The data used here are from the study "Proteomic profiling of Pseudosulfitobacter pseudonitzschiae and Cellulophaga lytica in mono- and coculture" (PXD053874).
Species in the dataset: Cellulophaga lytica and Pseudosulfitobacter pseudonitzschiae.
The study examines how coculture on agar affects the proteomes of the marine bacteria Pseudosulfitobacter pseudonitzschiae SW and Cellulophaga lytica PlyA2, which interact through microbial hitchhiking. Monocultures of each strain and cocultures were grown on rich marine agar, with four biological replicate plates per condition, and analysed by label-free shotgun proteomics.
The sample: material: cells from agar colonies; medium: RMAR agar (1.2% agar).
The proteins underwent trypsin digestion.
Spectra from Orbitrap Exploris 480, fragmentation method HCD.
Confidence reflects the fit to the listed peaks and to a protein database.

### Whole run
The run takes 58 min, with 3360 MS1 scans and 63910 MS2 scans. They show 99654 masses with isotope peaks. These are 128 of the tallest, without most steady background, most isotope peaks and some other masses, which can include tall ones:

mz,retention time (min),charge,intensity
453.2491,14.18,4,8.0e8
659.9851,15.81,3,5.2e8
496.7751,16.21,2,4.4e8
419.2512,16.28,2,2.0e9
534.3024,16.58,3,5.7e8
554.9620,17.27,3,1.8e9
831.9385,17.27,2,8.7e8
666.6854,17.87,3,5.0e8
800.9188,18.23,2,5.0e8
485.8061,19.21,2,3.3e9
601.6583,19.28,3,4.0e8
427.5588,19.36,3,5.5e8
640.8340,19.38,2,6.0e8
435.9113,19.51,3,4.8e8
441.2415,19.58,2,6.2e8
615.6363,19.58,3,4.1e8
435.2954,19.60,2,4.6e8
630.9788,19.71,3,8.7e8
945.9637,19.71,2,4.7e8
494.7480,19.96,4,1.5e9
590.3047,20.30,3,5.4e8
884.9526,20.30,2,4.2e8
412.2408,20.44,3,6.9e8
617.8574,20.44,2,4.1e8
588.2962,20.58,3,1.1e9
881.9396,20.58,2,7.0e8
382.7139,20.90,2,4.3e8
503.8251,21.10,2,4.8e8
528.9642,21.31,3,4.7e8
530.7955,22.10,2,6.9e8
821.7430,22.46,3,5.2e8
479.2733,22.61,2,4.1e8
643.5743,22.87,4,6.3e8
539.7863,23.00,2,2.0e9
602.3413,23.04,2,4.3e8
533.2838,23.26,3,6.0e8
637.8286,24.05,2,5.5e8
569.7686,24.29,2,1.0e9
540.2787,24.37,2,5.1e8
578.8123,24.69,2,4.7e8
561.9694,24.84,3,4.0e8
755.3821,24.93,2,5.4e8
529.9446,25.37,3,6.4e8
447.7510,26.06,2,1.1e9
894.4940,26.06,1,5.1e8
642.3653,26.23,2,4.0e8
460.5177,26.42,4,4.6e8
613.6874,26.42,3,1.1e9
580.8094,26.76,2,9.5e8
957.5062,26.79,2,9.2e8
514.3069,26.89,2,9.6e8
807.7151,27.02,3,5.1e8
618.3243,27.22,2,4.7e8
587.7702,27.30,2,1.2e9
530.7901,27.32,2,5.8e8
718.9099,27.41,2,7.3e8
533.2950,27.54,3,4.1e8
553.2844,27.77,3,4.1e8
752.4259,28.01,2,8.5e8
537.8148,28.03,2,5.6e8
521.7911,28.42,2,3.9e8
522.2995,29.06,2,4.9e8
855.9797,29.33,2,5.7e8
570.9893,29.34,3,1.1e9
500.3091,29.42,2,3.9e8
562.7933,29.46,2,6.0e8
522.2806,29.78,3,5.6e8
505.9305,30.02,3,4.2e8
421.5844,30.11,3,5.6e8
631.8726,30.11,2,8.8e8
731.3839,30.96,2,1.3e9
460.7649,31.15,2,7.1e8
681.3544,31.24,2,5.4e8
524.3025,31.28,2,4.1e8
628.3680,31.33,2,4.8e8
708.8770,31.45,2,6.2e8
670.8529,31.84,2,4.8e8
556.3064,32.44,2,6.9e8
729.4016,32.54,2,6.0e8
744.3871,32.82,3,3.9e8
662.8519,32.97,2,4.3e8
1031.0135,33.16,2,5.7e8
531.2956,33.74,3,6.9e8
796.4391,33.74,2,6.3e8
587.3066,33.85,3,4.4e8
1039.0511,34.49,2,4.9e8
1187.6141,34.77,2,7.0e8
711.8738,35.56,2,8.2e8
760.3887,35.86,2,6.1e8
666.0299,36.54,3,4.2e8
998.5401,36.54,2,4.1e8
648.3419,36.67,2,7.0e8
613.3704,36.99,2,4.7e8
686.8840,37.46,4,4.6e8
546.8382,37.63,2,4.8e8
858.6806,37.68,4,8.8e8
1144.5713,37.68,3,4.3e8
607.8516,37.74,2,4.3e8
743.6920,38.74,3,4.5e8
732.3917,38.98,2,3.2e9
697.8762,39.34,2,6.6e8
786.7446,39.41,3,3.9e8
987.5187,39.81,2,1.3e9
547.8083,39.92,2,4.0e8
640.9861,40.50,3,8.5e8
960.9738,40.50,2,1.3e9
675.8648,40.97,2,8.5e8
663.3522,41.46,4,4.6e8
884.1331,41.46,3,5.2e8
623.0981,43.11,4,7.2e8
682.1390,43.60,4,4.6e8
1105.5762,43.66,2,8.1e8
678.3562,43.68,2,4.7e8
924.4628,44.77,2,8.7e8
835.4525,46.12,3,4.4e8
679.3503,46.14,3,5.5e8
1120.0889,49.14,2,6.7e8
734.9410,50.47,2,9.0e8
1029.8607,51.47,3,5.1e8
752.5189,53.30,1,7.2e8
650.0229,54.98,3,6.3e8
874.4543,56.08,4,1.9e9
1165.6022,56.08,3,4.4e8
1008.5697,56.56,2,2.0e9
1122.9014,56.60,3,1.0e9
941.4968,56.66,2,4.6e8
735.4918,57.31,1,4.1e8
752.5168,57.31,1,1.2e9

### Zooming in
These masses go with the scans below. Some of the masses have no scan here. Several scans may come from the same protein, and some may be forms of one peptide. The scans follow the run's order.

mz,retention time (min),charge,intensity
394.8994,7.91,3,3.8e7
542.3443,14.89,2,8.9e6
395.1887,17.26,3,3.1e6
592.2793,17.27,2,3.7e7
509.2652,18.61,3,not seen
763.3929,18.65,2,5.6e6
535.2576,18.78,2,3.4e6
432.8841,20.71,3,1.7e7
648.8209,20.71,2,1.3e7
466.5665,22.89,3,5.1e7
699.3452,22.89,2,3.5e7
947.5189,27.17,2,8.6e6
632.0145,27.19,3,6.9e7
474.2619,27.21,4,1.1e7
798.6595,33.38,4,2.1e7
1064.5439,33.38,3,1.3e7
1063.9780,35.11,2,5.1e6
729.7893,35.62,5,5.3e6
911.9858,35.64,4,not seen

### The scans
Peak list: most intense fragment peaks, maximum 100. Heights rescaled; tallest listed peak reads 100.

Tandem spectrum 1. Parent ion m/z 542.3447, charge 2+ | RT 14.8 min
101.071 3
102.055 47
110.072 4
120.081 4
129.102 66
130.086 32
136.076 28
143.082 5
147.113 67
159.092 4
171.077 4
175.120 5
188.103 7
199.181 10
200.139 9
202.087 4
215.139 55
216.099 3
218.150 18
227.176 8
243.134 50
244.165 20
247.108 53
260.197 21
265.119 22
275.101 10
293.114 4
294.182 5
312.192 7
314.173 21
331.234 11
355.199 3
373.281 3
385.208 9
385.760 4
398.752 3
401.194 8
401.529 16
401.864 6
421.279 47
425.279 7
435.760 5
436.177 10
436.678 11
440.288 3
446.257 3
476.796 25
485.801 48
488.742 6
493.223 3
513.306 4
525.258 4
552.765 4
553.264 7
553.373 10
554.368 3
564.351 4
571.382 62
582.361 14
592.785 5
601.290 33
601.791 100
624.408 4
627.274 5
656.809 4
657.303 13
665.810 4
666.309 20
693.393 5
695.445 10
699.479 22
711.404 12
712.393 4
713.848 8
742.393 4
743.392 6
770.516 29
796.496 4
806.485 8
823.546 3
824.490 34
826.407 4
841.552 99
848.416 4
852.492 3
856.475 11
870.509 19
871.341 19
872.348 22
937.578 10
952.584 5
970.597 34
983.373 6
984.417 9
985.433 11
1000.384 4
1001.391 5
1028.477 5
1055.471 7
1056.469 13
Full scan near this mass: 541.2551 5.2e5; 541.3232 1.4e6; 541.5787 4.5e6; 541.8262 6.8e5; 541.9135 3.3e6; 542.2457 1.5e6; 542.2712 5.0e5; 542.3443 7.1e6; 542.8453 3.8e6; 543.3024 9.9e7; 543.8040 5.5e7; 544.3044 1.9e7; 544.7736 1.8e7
Ion assignments: 147.113 (y1), 260.197 (y2), 373.281 (y3), 571.382 (y5), 699.479 (y6), 770.516 (y7), 385.760 (y7++), 841.552 (y8), 421.279 (y8++), 970.597 (y9), 485.801 (y9++), 243.134 (b2), 314.173 (b3), 385.208 (b4), 513.306 (b5), 711.404 (b7), 824.490 (b8), 937.578 (b9), 129.102 (y1-H2O), 130.086 (y1-NH3), 553.373 (y5-H2O), 823.546 (y8-H2O), 952.584 (y9-H2O), 476.796 (y9-H2O++), 693.393 (b7-H2O), 806.485 (b8-H2O), 215.139 (a2), 796.496 (a8), 143.082 (int(AA)), 199.181 (int(II-CO)), 200.139 (int(AK)), 227.176 (int(II)), 294.182 (int(PTI-H2O)), 312.192 (int(PTI)), 425.279 (int(PTII)), 440.288 (int(KPTI)), 102.055 (imm. E)
Top candidate: IEAAKPTIIK (0.99)
From: Phosphoglycerate kinase (pgk, F0RHC6)

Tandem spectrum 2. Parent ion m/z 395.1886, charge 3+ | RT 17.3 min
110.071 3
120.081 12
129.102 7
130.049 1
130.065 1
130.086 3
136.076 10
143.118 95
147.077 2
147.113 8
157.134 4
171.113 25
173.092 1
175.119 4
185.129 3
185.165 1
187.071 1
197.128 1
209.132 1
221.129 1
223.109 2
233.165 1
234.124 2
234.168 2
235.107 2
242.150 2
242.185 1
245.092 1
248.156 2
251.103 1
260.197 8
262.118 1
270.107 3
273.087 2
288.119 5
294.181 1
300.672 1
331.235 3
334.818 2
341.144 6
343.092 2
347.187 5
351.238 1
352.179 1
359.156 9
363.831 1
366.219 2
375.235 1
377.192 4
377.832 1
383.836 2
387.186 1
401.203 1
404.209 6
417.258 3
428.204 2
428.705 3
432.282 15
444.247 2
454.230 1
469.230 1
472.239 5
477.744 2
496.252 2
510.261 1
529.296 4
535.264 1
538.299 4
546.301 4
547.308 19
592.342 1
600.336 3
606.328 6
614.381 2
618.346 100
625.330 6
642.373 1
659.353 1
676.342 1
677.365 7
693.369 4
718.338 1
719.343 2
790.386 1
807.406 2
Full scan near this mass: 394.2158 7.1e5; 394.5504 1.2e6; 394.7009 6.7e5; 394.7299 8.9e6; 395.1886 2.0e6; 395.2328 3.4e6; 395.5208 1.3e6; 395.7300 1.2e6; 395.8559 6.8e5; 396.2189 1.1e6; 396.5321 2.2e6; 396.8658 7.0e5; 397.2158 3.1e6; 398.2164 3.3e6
Ion assignments: 175.119 (y1), 417.258 (y3), 209.132 (y3++), 546.301 (y4), 693.369 (y5), 347.187 (y5++), 807.406 (y6), 404.209 (y6++), 477.744 (y7++), 535.264 (y8++), 676.342 (y5-NH3), 790.386 (y6-NH3), 469.230 (y7-NH3++), 120.081 (imm. F)
Top candidate: NDFNFENKR (0.90)
From: Phosphoglycerate kinase (pgk, F0RHC6)

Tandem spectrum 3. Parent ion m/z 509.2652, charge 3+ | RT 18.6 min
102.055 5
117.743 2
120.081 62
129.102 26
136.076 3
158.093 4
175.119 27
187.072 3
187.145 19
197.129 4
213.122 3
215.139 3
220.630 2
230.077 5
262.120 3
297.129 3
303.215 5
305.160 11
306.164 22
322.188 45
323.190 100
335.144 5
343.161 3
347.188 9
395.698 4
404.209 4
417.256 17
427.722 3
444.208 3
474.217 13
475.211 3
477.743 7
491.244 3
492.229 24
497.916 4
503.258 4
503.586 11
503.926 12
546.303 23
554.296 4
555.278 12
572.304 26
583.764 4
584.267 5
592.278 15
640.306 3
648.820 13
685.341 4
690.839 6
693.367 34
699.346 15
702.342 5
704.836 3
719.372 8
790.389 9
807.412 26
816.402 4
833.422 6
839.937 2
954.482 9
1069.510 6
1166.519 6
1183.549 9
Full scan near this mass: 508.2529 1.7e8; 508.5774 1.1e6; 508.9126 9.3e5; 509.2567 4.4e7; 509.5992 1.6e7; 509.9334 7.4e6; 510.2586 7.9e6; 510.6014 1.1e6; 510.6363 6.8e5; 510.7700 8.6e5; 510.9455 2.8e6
Relative to scan 2, this peptide measures about 342.23 Da heavier. Shared peaks include that scan's y1, y3, y4, y5, y5++, y6, y6++ and y7++.
Ion assignments: 175.119 (y1), 303.215 (y2), 417.256 (y3), 546.303 (y4), 693.367 (y5), 347.188 (y5++), 807.412 (y6), 404.209 (y6++), 954.482 (y7), 477.743 (y7++), 1069.510 (y8), 1183.549 (y9), 592.278 (y9++), 648.820 (y10++), 699.346 (y11++), 572.304 (b5), 719.372 (b6), 833.422 (b7), 158.093 (y1-NH3), 790.389 (y6-NH3), 395.698 (y6-NH3++), 1166.519 (y9-NH3), 583.764 (y9-NH3++), 640.306 (y10-NH3++), 690.839 (y11-NH3++), 213.122 (b2-NH3), 220.630 (b4-NH3++), 554.296 (b5-H2O), 702.342 (b6-NH3), 503.258 (precursor-H2O+++), 503.586 (precursor-NH3+++), 187.145 (int(TI-CO)), 197.129 (int(TI-H2O)), 215.139 (int(TI)), 230.077 (int(ND)), 262.120 (int(FN)), 343.161 (int(IND)), 444.208 (int(TIND)), 102.055 (imm. E), 120.081 (imm. F), 584.267 (y9-NH3++ isotope)
Top candidate: KTINDFNFENKR (0.99)
From: Phosphoglycerate kinase (pgk, F0RHC6)

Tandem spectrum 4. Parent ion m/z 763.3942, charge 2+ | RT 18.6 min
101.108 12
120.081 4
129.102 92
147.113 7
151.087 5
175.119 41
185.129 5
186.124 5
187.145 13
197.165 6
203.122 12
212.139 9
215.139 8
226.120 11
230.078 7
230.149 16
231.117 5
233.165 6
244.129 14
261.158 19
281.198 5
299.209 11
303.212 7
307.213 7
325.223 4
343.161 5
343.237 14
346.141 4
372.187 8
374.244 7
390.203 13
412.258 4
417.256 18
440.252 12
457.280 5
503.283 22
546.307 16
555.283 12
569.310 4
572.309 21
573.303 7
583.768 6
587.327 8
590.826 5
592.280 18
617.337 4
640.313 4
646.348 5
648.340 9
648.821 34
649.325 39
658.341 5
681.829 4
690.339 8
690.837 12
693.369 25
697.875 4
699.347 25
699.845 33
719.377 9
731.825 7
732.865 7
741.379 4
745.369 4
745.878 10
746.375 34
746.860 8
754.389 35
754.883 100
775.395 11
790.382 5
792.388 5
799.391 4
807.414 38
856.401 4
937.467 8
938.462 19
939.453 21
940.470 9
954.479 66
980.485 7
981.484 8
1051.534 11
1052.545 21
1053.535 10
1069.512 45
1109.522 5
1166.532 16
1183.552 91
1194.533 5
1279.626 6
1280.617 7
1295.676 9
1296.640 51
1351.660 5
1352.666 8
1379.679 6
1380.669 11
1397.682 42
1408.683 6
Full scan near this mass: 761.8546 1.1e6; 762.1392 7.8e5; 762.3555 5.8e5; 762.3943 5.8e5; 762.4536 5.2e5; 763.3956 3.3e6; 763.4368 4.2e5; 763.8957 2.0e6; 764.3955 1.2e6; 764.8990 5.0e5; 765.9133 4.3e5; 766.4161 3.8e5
Same neutral mass as scan 3, at another charge and at about the same time. Recurring here: that scan's y5, y6, y7, y8, y9, y9++, y10++ and y11++.
Ion assignments: 175.119 (y1), 303.212 (y2), 417.256 (y3), 546.307 (y4), 693.369 (y5), 807.414 (y6), 954.479 (y7), 1069.512 (y8), 1183.552 (y9), 592.280 (y9++), 1296.640 (y10), 648.821 (y10++), 1397.682 (y11), 699.347 (y11++), 230.149 (b2), 343.237 (b3), 457.280 (b4), 572.309 (b5), 719.377 (b6), 980.485 (b8), 1109.522 (b9), 1351.660 (b11), 790.382 (y6-NH3), 937.467 (y7-NH3), 1166.532 (y9-NH3), 583.768 (y9-NH3++), 1279.626 (y10-NH3), 640.313 (y10-NH3++), 1379.679 (y11-H2O), 1380.669 (y11-NH3), 690.339 (y11-H2O++), 690.837 (y11-NH3++), 212.139 (b2-H2O), 325.223 (b3-H2O), 440.252 (b4-NH3), 555.283 (b5-NH3), 101.108 (a1), 754.389 (precursor-H2O++), 754.883 (precursor-NH3++), 187.145 (int(TI-CO)), 215.139 (int(TI)), 230.078 (int(ND)), 343.161 (int(IND)), 372.187 (int(ENK)), 120.081 (imm. F), 649.325 (y10++ isotope), 699.845 (y11++ isotope), 981.484 (b8 isotope), 1352.666 (b11 isotope)
Top candidate: KTINDFNFENKR (0.99)
From: Phosphoglycerate kinase (pgk, F0RHC6)

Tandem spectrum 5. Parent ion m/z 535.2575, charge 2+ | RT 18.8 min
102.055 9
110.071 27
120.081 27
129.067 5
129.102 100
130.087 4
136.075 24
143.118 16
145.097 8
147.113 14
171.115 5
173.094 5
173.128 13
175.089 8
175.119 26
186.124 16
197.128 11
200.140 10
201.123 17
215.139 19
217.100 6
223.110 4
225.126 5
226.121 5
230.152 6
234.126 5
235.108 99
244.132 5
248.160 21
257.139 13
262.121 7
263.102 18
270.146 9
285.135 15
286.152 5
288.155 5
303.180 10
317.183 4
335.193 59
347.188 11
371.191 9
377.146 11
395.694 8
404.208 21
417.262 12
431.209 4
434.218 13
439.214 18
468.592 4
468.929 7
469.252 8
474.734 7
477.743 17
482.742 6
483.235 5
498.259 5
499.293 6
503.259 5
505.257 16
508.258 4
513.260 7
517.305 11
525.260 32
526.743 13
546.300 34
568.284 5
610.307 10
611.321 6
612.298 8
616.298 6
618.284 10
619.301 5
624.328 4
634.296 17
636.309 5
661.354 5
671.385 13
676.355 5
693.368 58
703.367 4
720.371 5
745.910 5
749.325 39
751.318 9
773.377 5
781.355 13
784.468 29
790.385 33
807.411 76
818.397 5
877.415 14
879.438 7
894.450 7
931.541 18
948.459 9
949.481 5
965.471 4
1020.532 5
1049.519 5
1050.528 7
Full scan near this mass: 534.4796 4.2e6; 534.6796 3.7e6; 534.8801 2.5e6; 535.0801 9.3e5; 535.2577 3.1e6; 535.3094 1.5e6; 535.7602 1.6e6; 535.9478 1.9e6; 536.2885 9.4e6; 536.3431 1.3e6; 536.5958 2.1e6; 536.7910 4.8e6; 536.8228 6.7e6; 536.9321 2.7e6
Compared with scan 2, this peptide measures about 114.04 Da lighter. Recurring here: scan 2's y1, y3, y4, y5, y5++, y6, y6++ and y7++.
Ion assignments: 175.119 (y1), 417.262 (y3), 546.300 (y4), 693.368 (y5), 347.188 (y5++), 807.411 (y6), 404.208 (y6++), 477.743 (y7++), 263.102 (b2), 377.146 (b3), 790.385 (y6-NH3), 395.694 (y6-NH3++), 235.108 (a2), 526.743 (precursor-NH3++), 102.055 (imm. E), 120.081 (imm. F)
Top candidate: DFNFENKR (0.99)
From: Phosphoglycerate kinase (pgk, F0RHC6)

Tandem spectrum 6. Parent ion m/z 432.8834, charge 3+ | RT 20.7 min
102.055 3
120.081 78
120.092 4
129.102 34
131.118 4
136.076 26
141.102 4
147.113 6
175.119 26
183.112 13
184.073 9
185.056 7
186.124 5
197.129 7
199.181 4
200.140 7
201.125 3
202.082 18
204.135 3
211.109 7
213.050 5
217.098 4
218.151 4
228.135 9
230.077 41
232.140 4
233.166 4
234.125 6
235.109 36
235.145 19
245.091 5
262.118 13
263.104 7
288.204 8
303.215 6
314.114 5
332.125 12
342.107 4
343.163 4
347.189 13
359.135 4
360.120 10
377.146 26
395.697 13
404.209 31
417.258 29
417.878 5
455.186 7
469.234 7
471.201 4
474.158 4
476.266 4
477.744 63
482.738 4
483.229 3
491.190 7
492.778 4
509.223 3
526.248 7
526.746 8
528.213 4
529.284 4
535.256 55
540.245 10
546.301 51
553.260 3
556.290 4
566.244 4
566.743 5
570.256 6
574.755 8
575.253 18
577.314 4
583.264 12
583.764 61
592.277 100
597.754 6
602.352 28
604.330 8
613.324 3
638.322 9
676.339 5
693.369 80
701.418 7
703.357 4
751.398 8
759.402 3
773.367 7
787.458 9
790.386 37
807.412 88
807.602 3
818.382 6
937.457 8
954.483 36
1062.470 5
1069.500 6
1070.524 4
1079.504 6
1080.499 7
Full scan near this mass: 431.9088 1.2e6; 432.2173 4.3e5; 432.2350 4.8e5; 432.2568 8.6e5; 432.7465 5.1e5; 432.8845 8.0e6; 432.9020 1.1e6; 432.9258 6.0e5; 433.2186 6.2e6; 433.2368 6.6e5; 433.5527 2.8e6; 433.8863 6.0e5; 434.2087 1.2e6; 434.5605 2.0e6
Relative to scan 2, this peptide measures about 113.08 Da heavier. The peaks in common include that scan's y3, y4, y5, y5++, y6, y6++, y7++ and y8++.
Ion assignments: 175.119 (y1), 303.215 (y2), 417.258 (y3), 546.301 (y4), 693.369 (y5), 347.189 (y5++), 807.412 (y6), 404.209 (y6++), 954.483 (y7), 477.744 (y7++), 1069.500 (y8), 535.256 (y8++), 592.277 (y9++), 228.135 (b2), 343.163 (b3), 676.339 (y5-NH3), 790.386 (y6-NH3), 395.697 (y6-NH3++), 937.457 (y7-NH3), 469.234 (y7-NH3++), 526.248 (y8-H2O++), 526.746 (y8-NH3++), 583.264 (y9-H2O++), 583.764 (y9-NH3++), 211.109 (b2-NH3), 553.260 (b9-NH3++), 200.140 (a2), 202.082 (int(ND-CO)), 230.077 (int(ND)), 234.125 (int(FN-CO)), 235.109 (int(DF-CO)), 262.118 (int(FN)), 263.104 (int(DF)), 377.146 (int(NDF)), 491.190 (int(NDFN)), 102.055 (imm. E), 120.081 (imm. F)
Top candidate: INDFNFENKR (0.99)
From: Phosphoglycerate kinase (pgk, F0RHC6)

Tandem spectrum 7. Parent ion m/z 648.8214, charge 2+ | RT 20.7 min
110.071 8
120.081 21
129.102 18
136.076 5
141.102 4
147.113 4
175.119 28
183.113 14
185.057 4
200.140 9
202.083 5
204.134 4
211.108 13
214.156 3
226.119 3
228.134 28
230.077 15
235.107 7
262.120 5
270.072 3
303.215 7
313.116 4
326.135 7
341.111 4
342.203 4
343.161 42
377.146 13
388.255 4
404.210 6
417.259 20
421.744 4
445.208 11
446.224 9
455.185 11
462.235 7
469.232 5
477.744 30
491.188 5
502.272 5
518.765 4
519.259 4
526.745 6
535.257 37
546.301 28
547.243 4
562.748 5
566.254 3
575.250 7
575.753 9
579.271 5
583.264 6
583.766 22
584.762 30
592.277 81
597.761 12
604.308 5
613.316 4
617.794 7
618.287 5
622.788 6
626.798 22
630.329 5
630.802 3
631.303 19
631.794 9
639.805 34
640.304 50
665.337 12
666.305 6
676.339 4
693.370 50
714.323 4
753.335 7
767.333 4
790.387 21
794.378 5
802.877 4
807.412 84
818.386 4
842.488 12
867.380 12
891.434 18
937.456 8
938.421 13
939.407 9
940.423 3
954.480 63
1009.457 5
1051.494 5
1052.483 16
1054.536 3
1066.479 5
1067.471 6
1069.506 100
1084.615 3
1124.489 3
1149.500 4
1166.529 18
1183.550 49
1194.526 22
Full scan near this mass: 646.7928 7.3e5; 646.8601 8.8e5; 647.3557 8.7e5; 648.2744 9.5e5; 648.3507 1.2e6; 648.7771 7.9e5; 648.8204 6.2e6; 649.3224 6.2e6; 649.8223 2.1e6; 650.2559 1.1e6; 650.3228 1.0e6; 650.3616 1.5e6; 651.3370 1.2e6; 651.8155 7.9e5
Same neutral mass as scan 6, at another charge and at about the same time. The peaks in common include that scan's y5, y6, y6++, y7, y7++, y8, y8++ and y9++.
Ion assignments: 175.119 (y1), 303.215 (y2), 417.259 (y3), 546.301 (y4), 693.370 (y5), 807.412 (y6), 404.210 (y6++), 954.480 (y7), 477.744 (y7++), 1069.506 (y8), 535.257 (y8++), 1183.550 (y9), 592.277 (y9++), 228.134 (b2), 343.161 (b3), 676.339 (y5-NH3), 790.387 (y6-NH3), 937.456 (y7-NH3), 469.232 (y7-NH3++), 1051.494 (y8-H2O), 1052.483 (y8-NH3), 526.745 (y8-NH3++), 1166.529 (y9-NH3), 583.766 (y9-NH3++), 211.108 (b2-NH3), 326.135 (b3-NH3), 200.140 (a2), 640.304 (precursor-NH3++), 202.083 (int(ND-CO)), 230.077 (int(ND)), 262.120 (int(FN)), 377.146 (int(NDF)), 491.188 (int(NDFN)), 519.259 (int(FENK)), 120.081 (imm. F)
Top candidate: INDFNFENKR (0.99)
From: Phosphoglycerate kinase (pgk, F0RHC6)

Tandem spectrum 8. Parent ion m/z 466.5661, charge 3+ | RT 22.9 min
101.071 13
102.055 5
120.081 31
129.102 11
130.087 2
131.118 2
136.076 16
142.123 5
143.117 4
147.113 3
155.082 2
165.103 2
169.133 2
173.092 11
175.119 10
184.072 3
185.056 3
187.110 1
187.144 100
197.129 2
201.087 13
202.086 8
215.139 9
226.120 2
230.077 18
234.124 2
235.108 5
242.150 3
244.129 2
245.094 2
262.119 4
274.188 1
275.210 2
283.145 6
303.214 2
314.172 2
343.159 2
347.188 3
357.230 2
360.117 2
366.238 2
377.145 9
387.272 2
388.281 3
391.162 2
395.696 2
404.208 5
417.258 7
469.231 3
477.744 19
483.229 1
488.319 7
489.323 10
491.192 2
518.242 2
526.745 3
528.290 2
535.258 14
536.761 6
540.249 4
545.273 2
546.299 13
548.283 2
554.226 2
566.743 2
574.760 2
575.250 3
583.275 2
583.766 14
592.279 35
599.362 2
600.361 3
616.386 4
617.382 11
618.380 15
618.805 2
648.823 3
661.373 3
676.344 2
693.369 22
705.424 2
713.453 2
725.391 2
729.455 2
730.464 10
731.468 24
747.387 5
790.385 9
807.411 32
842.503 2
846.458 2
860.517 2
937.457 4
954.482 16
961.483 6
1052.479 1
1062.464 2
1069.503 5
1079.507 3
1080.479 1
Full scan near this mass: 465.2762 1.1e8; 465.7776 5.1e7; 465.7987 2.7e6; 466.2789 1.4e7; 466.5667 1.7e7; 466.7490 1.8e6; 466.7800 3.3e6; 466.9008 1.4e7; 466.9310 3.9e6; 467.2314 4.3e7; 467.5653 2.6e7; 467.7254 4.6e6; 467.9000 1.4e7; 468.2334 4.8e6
Against scan 6, the neutral mass is about 101.05 Da heavier. Shared peaks include that scan's y5++, y6, y6++, y7, y7++, y8, y8++ and y9++.
Ion assignments: 175.119 (y1), 303.214 (y2), 417.258 (y3), 546.299 (y4), 693.369 (y5), 347.188 (y5++), 807.411 (y6), 404.208 (y6++), 954.482 (y7), 477.744 (y7++), 1069.503 (y8), 535.258 (y8++), 592.279 (y9++), 648.823 (y10++), 215.139 (b2), 528.290 (y4-H2O), 676.344 (y5-NH3), 790.385 (y6-NH3), 395.696 (y6-NH3++), 937.457 (y7-NH3), 469.231 (y7-NH3++), 1052.479 (y8-NH3), 526.745 (y8-NH3++), 583.275 (y9-H2O++), 583.766 (y9-NH3++), 197.129 (b2-H2O), 187.144 (a2), 230.077 (int(ND)), 234.124 (int(FN-CO)), 262.119 (int(FN)), 343.159 (int(IND)), 377.145 (int(NDF)), 391.162 (int(NFE)), 491.192 (int(NDFN)), 102.055 (imm. E), 120.081 (imm. F)
Top candidate: TINDFNFENKR (0.99)
From: Phosphoglycerate kinase (pgk, F0RHC6)
Another precursor seems to contribute: YFQDVEDDIKK [z=3] - 147.113 (y1), 275.210 (y2), 554.226 (b4), 747.387 (y6), 846.458 (y7), 961.483 (y8)

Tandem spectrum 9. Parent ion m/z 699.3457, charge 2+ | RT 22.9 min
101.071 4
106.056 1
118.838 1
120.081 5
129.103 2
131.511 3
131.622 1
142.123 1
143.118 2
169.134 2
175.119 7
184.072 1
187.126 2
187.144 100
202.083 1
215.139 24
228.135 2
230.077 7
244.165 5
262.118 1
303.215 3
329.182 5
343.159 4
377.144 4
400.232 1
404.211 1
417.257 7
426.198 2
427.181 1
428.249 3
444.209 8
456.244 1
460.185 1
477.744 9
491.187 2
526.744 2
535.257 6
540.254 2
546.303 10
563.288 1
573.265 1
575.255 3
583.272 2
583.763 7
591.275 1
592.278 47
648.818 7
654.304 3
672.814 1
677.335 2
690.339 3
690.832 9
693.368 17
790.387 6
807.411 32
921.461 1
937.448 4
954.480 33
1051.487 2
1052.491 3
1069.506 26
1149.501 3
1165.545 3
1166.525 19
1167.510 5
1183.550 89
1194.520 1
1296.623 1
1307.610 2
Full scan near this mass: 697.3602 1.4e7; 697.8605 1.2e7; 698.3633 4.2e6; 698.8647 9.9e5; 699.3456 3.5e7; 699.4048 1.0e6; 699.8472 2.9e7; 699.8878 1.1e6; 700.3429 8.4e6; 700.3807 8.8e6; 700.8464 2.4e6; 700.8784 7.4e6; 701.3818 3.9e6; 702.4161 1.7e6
The same neutral mass as scan 8, in a different charge state and at about the same time. Shared peaks include scan 8's y6, y6++, y7, y7++, y8, y8++, y9++ and y10++.
Ion assignments: 175.119 (y1), 303.215 (y2), 417.257 (y3), 546.303 (y4), 693.368 (y5), 807.411 (y6), 404.211 (y6++), 954.480 (y7), 477.744 (y7++), 1069.506 (y8), 535.257 (y8++), 1183.550 (y9), 592.278 (y9++), 1296.623 (y10), 648.818 (y10++), 215.139 (b2), 329.182 (b3), 444.209 (b4), 591.275 (b5), 400.232 (y3-NH3), 790.387 (y6-NH3), 937.448 (y7-NH3), 1051.487 (y8-H2O), 526.744 (y8-NH3++), 1165.545 (y9-H2O), 1166.525 (y9-NH3), 583.272 (y9-H2O++), 583.763 (y9-NH3++), 426.198 (b4-H2O), 427.181 (b4-NH3), 573.265 (b5-H2O), 187.144 (a2), 690.339 (precursor-H2O++), 690.832 (precursor-NH3++), 202.083 (int(ND-CO)), 228.135 (int(IN)), 230.077 (int(ND)), 262.118 (int(FN)), 343.159 (int(IND)), 377.144 (int(NDF)), 491.187 (int(NDFN)), 120.081 (imm. F)
Top candidate: TINDFNFENKR (0.99)
From: Phosphoglycerate kinase (pgk, F0RHC6)

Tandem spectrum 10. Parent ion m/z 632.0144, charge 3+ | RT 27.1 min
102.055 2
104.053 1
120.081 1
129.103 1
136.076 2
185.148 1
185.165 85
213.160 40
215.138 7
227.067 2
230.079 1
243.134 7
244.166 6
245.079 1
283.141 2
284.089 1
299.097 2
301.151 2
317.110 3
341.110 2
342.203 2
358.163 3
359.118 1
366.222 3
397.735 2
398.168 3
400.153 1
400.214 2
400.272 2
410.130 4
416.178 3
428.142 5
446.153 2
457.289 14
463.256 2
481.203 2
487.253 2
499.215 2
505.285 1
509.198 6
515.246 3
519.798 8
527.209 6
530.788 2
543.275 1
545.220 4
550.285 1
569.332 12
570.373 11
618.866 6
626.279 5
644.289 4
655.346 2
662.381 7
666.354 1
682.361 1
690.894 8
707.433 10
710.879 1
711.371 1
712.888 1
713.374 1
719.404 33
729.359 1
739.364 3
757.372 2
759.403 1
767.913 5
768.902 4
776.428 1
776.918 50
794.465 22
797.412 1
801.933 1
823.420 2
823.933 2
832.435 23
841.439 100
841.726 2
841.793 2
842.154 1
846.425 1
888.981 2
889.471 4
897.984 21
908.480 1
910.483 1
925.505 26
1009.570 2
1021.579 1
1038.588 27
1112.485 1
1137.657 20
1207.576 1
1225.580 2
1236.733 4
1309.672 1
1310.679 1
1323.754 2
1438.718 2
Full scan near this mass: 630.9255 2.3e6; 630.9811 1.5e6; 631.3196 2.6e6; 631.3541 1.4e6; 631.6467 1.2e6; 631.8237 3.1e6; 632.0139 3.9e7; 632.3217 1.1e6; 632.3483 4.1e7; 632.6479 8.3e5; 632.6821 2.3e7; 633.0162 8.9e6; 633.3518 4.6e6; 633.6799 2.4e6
Ion assignments: 244.166 (y2), 457.289 (y4), 570.373 (y5), 707.433 (y6), 794.465 (y7), 397.735 (y7++), 925.505 (y8), 463.256 (y8++), 1038.588 (y9), 519.798 (y9++), 1137.657 (y10), 569.332 (y10++), 1236.733 (y11), 618.866 (y11++), 1323.754 (y12), 662.381 (y12++), 690.894 (y13++), 719.404 (y14++), 776.918 (y15++), 841.439 (y16++), 897.984 (y17++), 213.160 (b2), 342.203 (b3), 757.372 (b8), 129.103 (y1-H2O), 908.480 (y8-NH3), 767.913 (y15-H2O++), 832.435 (y16-H2O++), 888.981 (y17-H2O++), 889.471 (y17-NH3++), 739.364 (b8-H2O), 185.165 (a2), 215.138 (int(LE-CO)), 227.067 (int(ED-H2O)), 230.079 (int(DGG)), 243.134 (int(LE)), 245.079 (int(ED)), 301.151 (int(GGSV)), 317.110 (int(DGGS)), 358.163 (int(LED)), 359.118 (int(EDGG)), 102.055 (imm. E), 104.053 (imm. M)
Top candidate: VLEDGGSVVLMSHLGRPK (0.99)
From: Phosphoglycerate kinase (pgk, F0RHC6)

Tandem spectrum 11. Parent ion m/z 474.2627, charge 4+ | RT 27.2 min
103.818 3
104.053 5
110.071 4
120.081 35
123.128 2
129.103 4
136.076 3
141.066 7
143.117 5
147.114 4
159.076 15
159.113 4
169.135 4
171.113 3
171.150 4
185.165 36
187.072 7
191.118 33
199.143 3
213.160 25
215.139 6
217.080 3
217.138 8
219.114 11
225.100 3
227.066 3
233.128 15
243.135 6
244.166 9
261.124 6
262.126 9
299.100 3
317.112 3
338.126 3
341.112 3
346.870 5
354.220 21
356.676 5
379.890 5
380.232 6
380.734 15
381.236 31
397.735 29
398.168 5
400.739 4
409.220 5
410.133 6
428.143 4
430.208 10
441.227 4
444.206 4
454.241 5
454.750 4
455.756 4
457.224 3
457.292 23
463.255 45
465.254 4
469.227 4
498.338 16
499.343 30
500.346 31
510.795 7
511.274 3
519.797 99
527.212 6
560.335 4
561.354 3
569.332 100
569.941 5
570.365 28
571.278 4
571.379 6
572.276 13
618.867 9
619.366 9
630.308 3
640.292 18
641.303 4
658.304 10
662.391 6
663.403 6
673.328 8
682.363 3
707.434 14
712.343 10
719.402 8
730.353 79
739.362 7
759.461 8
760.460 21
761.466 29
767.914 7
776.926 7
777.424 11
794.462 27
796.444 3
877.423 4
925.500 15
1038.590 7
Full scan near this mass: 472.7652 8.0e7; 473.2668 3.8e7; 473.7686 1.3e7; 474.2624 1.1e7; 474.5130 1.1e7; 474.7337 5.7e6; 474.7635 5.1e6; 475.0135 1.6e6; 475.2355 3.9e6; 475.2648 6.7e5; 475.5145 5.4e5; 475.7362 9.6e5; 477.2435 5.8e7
The same neutral mass as scan 10, in a different charge state and at about the same time. Shared peaks include that scan's y8++, y9, y9++, y10++, y11++, y12++, y14++ and y15++.
Ion assignments: 147.114 (y1), 244.166 (y2), 457.292 (y4), 570.365 (y5), 707.434 (y6), 354.220 (y6++), 794.462 (y7), 397.735 (y7++), 925.500 (y8), 463.255 (y8++), 1038.590 (y9), 519.797 (y9++), 346.870 (y9+++), 569.332 (y10++), 379.890 (y10+++), 618.867 (y11++), 662.391 (y12++), 719.402 (y14++), 776.926 (y15++), 213.160 (b2), 457.224 (b4), 571.278 (b6), 658.304 (b7), 129.103 (y1-H2O), 510.795 (y9-H2O++), 767.914 (y15-H2O++), 640.292 (b7-H2O), 739.362 (b8-H2O), 185.165 (a2), 630.308 (a7), 143.117 (int(LG-CO)), 171.113 (int(LG)), 171.150 (int(VV-CO)), 199.143 (int(VV)), 215.139 (int(LE-CO)), 225.100 (int(SH)), 243.135 (int(LE)), 104.053 (imm. M), 110.071 (imm. H), 619.366 (y11++ isotope), 777.424 (y15++ isotope)
Top candidate: VLEDGGSVVLMSHLGRPK (0.99)
From: Phosphoglycerate kinase (pgk, F0RHC6)
Another precursor seems to contribute: AFGTYSFR [z=2] - 219.114 (b2), 409.220 (y3), 673.328 (y5), 730.353 (y6), 877.423 (y7)

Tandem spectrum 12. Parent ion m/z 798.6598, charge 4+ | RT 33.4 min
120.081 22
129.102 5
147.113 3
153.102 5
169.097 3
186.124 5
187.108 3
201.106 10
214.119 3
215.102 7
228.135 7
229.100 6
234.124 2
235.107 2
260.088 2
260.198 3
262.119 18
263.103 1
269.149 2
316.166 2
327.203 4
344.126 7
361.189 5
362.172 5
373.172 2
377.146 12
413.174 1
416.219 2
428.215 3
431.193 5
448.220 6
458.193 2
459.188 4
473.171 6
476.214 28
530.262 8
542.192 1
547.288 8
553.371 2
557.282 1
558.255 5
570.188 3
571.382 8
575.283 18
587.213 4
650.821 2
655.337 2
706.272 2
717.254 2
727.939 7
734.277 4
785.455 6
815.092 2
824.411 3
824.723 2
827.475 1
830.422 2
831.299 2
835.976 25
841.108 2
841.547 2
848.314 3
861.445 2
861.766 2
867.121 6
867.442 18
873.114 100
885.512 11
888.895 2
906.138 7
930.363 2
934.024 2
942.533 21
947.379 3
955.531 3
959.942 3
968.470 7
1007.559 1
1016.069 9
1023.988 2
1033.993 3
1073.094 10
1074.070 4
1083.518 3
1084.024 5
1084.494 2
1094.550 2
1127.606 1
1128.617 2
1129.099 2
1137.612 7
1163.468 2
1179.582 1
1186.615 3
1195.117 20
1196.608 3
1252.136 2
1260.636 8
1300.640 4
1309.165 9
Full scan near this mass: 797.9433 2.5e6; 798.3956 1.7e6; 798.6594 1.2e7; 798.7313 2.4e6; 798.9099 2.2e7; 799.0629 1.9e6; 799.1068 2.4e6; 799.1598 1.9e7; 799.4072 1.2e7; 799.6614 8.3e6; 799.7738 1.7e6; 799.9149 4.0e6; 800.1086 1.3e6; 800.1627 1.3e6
Compared with scan 1, this peptide measures about 2107.94 Da heavier. Shared peaks include scan 1's y1, y2, y5 and y8.
Ion assignments: 147.113 (y1), 260.198 (y2), 571.382 (y5), 841.547 (y8), 727.939 (y13++), 785.455 (y14++), 835.976 (y15++), 885.512 (y16++), 942.533 (y17++), 1016.069 (y18++), 1073.094 (y19++), 1137.612 (y20++), 1195.117 (y21++), 1260.636 (y22++), 1309.165 (y23++), 873.114 (y23+++), 906.138 (y24+++), 215.102 (b2), 362.172 (b3), 476.214 (b4), 575.283 (b5), 129.102 (y1-H2O), 553.371 (y5-H2O), 934.024 (y17-NH3++), 1007.559 (y18-NH3++), 1129.099 (y20-NH3++), 1186.615 (y21-NH3++), 1252.136 (y22-NH3++), 459.188 (b4-NH3), 558.255 (b5-NH3), 187.108 (a2), 448.220 (a4), 547.288 (a5), 186.124 (int(NV-CO)), 201.106 (int(PM-CO)), 214.119 (int(NV)), 229.100 (int(PM)), 234.124 (int(FN-CO)), 235.107 (int(DF-CO)), 262.119 (int(FN)), 263.103 (int(DF)), 327.203 (int(KPT)), 344.126 (int(PMD)), 361.189 (int(FNV)), 377.146 (int(DFN)), 473.171 (int(PMDE)), 587.213 (int(PMDEN)), 120.081 (imm. F)
Top candidate: VDFNVPMDENFNVTDTNRIEAAKPTIIK (0.99)
From: Phosphoglycerate kinase (pgk, F0RHC6)

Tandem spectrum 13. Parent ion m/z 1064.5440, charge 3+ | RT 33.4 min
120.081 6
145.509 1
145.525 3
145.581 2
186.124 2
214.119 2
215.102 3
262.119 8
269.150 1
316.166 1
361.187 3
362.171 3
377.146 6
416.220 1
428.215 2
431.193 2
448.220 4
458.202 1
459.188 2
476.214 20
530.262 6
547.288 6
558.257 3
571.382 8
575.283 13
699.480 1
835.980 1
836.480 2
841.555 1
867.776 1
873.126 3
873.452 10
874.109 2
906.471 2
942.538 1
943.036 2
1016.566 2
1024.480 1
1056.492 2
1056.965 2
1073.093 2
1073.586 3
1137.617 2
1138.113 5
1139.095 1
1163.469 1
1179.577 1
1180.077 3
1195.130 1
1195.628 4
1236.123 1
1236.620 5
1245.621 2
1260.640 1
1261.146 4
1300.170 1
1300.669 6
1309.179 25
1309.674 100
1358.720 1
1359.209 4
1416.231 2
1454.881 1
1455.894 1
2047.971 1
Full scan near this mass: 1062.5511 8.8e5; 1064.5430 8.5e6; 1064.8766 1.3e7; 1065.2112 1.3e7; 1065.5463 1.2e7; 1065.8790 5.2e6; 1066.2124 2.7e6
Same neutral mass as scan 12, at another charge and at about the same time. Recurring here: that scan's y8, y15++, y17++, y19++, y20++, y21++, y22++ and y23++.
Ion assignments: 571.382 (y5), 699.480 (y6), 841.555 (y8), 1454.881 (y13), 835.980 (y15++), 942.538 (y17++), 1073.093 (y19++), 1137.617 (y20++), 1195.130 (y21++), 1260.640 (y22++), 1309.179 (y23++), 1358.720 (y24++), 215.102 (b2), 362.171 (b3), 476.214 (b4), 575.283 (b5), 1300.170 (y23-H2O++), 1300.669 (y23-NH3++), 458.202 (b4-H2O), 459.188 (b4-NH3), 558.257 (b5-NH3), 448.220 (a4), 547.288 (a5), 361.187 (int(FNV)), 377.146 (int(DFN)), 120.081 (imm. F), 836.480 (y15++ isotope), 943.036 (y17++ isotope), 1073.586 (y19++ isotope), 1138.113 (y20++ isotope), 1455.894 (y13 isotope)
Top candidate: VDFNVPMDENFNVTDTNRIEAAKPTIIK (0.99)
From: Phosphoglycerate kinase (pgk, F0RHC6)

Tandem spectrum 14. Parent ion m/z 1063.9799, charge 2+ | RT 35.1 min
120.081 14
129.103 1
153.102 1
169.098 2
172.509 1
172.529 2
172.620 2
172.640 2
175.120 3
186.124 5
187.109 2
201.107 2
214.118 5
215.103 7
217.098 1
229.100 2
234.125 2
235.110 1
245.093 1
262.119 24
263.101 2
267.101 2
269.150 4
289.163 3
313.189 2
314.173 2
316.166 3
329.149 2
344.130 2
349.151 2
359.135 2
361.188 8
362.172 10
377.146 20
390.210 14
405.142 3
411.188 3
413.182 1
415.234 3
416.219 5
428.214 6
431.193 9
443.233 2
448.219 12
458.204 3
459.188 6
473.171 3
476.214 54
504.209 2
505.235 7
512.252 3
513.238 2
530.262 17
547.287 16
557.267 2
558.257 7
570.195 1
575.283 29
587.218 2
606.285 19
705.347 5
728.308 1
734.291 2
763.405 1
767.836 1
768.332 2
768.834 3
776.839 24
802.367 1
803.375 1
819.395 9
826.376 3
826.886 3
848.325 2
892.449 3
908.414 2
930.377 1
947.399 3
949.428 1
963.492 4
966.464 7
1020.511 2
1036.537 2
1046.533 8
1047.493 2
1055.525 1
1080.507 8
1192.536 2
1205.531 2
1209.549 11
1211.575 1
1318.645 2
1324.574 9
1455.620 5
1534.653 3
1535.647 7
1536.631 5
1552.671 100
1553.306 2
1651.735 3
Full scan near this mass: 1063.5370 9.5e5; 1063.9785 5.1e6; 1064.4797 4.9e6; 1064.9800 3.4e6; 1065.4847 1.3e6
Compared with scan 12, the neutral mass is about 1064.66 Da lighter. The peaks in common include that scan's b2, b3, b4 and b5. Moved by the same mass, divided by the ion's charge: scan 12's y22++ to 728.308 (y12++ here), y23++ to 776.839 (y13++ here).
Ion assignments: 175.120 (y1), 289.163 (y2), 390.210 (y3), 505.235 (y4), 606.285 (y5), 705.347 (y6), 819.395 (y7), 966.464 (y8), 1080.507 (y9), 1209.549 (y10), 1324.574 (y11), 1455.620 (y12), 728.308 (y12++), 1552.671 (y13), 776.839 (y13++), 1651.735 (y14), 826.376 (y14++), 215.103 (b2), 362.172 (b3), 476.214 (b4), 575.283 (b5), 803.375 (b7), 802.367 (y7-NH3), 1534.653 (y13-H2O), 1535.647 (y13-NH3), 767.836 (y13-H2O++), 768.332 (y13-NH3++), 458.204 (b4-H2O), 459.188 (b4-NH3), 557.267 (b5-H2O), 558.257 (b5-NH3), 187.109 (a2), 448.219 (a4), 547.287 (a5), 186.124 (int(NV-CO)), 201.107 (int(PM-CO)), 214.118 (int(NV)), 229.100 (int(PM)), 234.125 (int(FN-CO)), 235.110 (int(DF-CO)), 262.119 (int(FN)), 263.101 (int(DF)), 344.130 (int(PMD)), 361.188 (int(FNV)), 377.146 (int(DFN)), 473.171 (int(PMDE)), 587.218 (int(PMDEN)), 120.081 (imm. F), 768.834 (y13-NH3++ isotope)
Top candidate: VDFNVPMDENFNVTDTNR (0.99)
From: Phosphoglycerate kinase (pgk, F0RHC6)

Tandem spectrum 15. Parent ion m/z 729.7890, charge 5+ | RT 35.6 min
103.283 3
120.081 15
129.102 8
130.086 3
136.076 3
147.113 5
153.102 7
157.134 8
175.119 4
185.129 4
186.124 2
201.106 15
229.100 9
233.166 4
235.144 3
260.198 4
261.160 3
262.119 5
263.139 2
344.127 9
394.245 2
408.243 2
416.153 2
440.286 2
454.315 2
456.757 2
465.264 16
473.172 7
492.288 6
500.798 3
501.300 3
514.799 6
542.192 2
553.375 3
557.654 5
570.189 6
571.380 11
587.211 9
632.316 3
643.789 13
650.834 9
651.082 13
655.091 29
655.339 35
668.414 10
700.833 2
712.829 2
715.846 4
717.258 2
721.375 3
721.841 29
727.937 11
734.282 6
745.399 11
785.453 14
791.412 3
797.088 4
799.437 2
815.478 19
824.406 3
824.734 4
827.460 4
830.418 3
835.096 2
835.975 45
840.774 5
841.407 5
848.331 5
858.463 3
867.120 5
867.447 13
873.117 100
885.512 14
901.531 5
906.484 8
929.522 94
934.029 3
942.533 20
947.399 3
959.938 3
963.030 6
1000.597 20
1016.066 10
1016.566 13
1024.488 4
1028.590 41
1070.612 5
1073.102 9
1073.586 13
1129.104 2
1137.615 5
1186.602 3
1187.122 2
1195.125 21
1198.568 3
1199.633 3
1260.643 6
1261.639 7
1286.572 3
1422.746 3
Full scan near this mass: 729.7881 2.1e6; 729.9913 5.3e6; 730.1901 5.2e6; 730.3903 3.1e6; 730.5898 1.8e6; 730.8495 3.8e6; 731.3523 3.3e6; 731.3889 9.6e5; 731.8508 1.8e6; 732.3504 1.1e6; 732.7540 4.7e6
Relative to scan 13, this peptide measures about 453.30 Da heavier. Shared peaks include that scan's y5, y15++, y17++, y20++, y21++ and y22++. Shifted by that mass: scan 13's b2 to 668.414 (b6 here), b3 to 815.478 (b7 here), b4 to 929.522 (b8 here), b5 to 1028.590 (b9 here).
Ion assignments: 147.113 (y1), 260.198 (y2), 571.380 (y5), 727.937 (y13++), 785.453 (y14++), 835.975 (y15++), 557.654 (y15+++), 885.512 (y16++), 942.533 (y17++), 1016.066 (y18++), 1137.615 (y20++), 1195.125 (y21++), 797.088 (y21+++), 1260.643 (y22++), 873.117 (y23+++), 185.129 (b2), 454.315 (b4), 668.414 (b6), 815.478 (b7), 408.243 (b7++), 929.522 (b8), 465.264 (b8++), 1028.590 (b9), 514.799 (b9++), 129.102 (y1-H2O), 130.086 (y1-NH3), 827.460 (y15-NH3++), 1129.104 (y20-NH3++), 1186.602 (y21-NH3++), 157.134 (a2), 901.531 (a8), 1000.597 (a9), 201.106 (int(PM-CO)), 229.100 (int(PM)), 262.119 (int(FN)), 344.127 (int(PMD)), 440.286 (int(KPTI)), 473.172 (int(PMDE)), 587.211 (int(PMDEN)), 734.282 (int(PMDENF)), 120.081 (imm. F), 1016.566 (y18++ isotope)
Top candidate: ALIRVDFNVPMDENFNVTDTNRIEAAKPTIIK (0.99)
From: Phosphoglycerate kinase (pgk, F0RHC6)

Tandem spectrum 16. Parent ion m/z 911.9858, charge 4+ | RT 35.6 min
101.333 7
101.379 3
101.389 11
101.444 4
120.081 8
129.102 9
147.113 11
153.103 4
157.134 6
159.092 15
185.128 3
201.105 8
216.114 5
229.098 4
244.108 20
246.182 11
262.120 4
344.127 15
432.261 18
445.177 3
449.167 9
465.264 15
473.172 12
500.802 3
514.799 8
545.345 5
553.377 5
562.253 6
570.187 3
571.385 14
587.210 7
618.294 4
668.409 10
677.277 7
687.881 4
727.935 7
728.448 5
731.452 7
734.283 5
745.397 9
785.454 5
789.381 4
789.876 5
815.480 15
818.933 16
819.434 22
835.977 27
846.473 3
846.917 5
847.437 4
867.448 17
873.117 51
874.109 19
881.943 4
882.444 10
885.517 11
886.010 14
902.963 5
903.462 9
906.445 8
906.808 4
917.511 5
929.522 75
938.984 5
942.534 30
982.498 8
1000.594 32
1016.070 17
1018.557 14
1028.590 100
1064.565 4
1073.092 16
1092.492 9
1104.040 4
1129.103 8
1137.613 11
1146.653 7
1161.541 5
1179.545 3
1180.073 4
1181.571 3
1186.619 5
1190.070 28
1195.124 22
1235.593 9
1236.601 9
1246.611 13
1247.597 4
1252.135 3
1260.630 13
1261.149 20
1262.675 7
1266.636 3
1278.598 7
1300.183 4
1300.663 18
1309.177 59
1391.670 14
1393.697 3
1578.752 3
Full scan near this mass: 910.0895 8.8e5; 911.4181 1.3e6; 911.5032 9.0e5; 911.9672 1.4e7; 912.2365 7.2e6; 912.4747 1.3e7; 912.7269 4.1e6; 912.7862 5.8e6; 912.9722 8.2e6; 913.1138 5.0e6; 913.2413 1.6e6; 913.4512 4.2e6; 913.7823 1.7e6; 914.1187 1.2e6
The same neutral mass as scan 15, at another charge and at about the same time. The peaks in common include scan 15's y15++, y16++, y17++, y18++, y20++, y21++, y22++ and y23+++.
Ion assignments: 147.113 (y1), 571.385 (y5), 727.935 (y13++), 785.454 (y14++), 835.977 (y15++), 885.517 (y16++), 942.534 (y17++), 1016.070 (y18++), 1073.092 (y19++), 1137.613 (y20++), 1195.124 (y21++), 1260.630 (y22++), 1309.177 (y23++), 873.117 (y23+++), 185.128 (b2), 553.377 (b5), 668.409 (b6), 815.480 (b7), 929.522 (b8), 465.264 (b8++), 1028.590 (b9), 514.799 (b9++), 129.102 (y1-H2O), 1064.565 (y19-NH3++), 1129.103 (y20-NH3++), 1186.619 (y21-NH3++), 1252.135 (y22-NH3++), 1300.183 (y23-H2O++), 1300.663 (y23-NH3++), 1393.697 (b24-H2O++), 157.134 (a2), 1000.594 (a9), 262.120 (int(FN)), 344.127 (int(PMD)), 473.172 (int(PMDE)), 587.210 (int(PMDEN)), 734.283 (int(PMDENF)), 120.081 (imm. F)
Top candidate: ALIRVDFNVPMDENFNVTDTNRIEAAKPTIIK (0.99)
From: Phosphoglycerate kinase (pgk, F0RHC6)
Another precursor seems to contribute: ADFDLDKTADSVIWVK [z=2] - 246.182 (y2), 432.261 (y3), 449.167 (b4), 545.345 (y4), 562.253 (b5), 677.277 (b6), 846.473 (y7), 917.511 (y8), 1018.557 (y9), 1092.492 (b10), 1146.653 (y10), 1391.670 (b13)

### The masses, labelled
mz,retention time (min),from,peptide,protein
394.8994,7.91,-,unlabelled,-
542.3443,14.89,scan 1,IEAAKPTIIK,pgk
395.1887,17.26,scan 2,NDFNFENKR,pgk
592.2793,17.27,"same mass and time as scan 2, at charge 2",NDFNFENKR,pgk
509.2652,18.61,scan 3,KTINDFNFENKR,pgk
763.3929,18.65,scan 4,KTINDFNFENKR,pgk
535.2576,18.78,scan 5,DFNFENKR,pgk
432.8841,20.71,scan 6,INDFNFENKR,pgk
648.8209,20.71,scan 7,INDFNFENKR,pgk
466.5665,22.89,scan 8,TINDFNFENKR,pgk
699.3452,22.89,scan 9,TINDFNFENKR,pgk
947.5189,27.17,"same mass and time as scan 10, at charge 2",VLEDGGSVVLMSHLGRPK,pgk
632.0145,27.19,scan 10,VLEDGGSVVLMSHLGRPK,pgk
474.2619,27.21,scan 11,VLEDGGSVVLMSHLGRPK,pgk
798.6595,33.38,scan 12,VDFNVPMDENFNVTDTNRIEAAKPTIIK,pgk
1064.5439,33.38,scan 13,VDFNVPMDENFNVTDTNRIEAAKPTIIK,pgk
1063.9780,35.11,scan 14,VDFNVPMDENFNVTDTNR,pgk
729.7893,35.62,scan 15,ALIRVDFNVPMDENFNVTDTNRIEAAKPTIIK,pgk
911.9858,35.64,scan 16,ALIRVDFNVPMDENFNVTDTNRIEAAKPTIIK,pgk

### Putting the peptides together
- Scans 1, 2, 3, 4, 5, 6, 7, 8, 9, 10, 11, 12, 13, 14, 15 and 16: 10 peptides of Phosphoglycerate kinase (pgk, F0RHC6). These scans cover residues 2-63 of its 396 residues.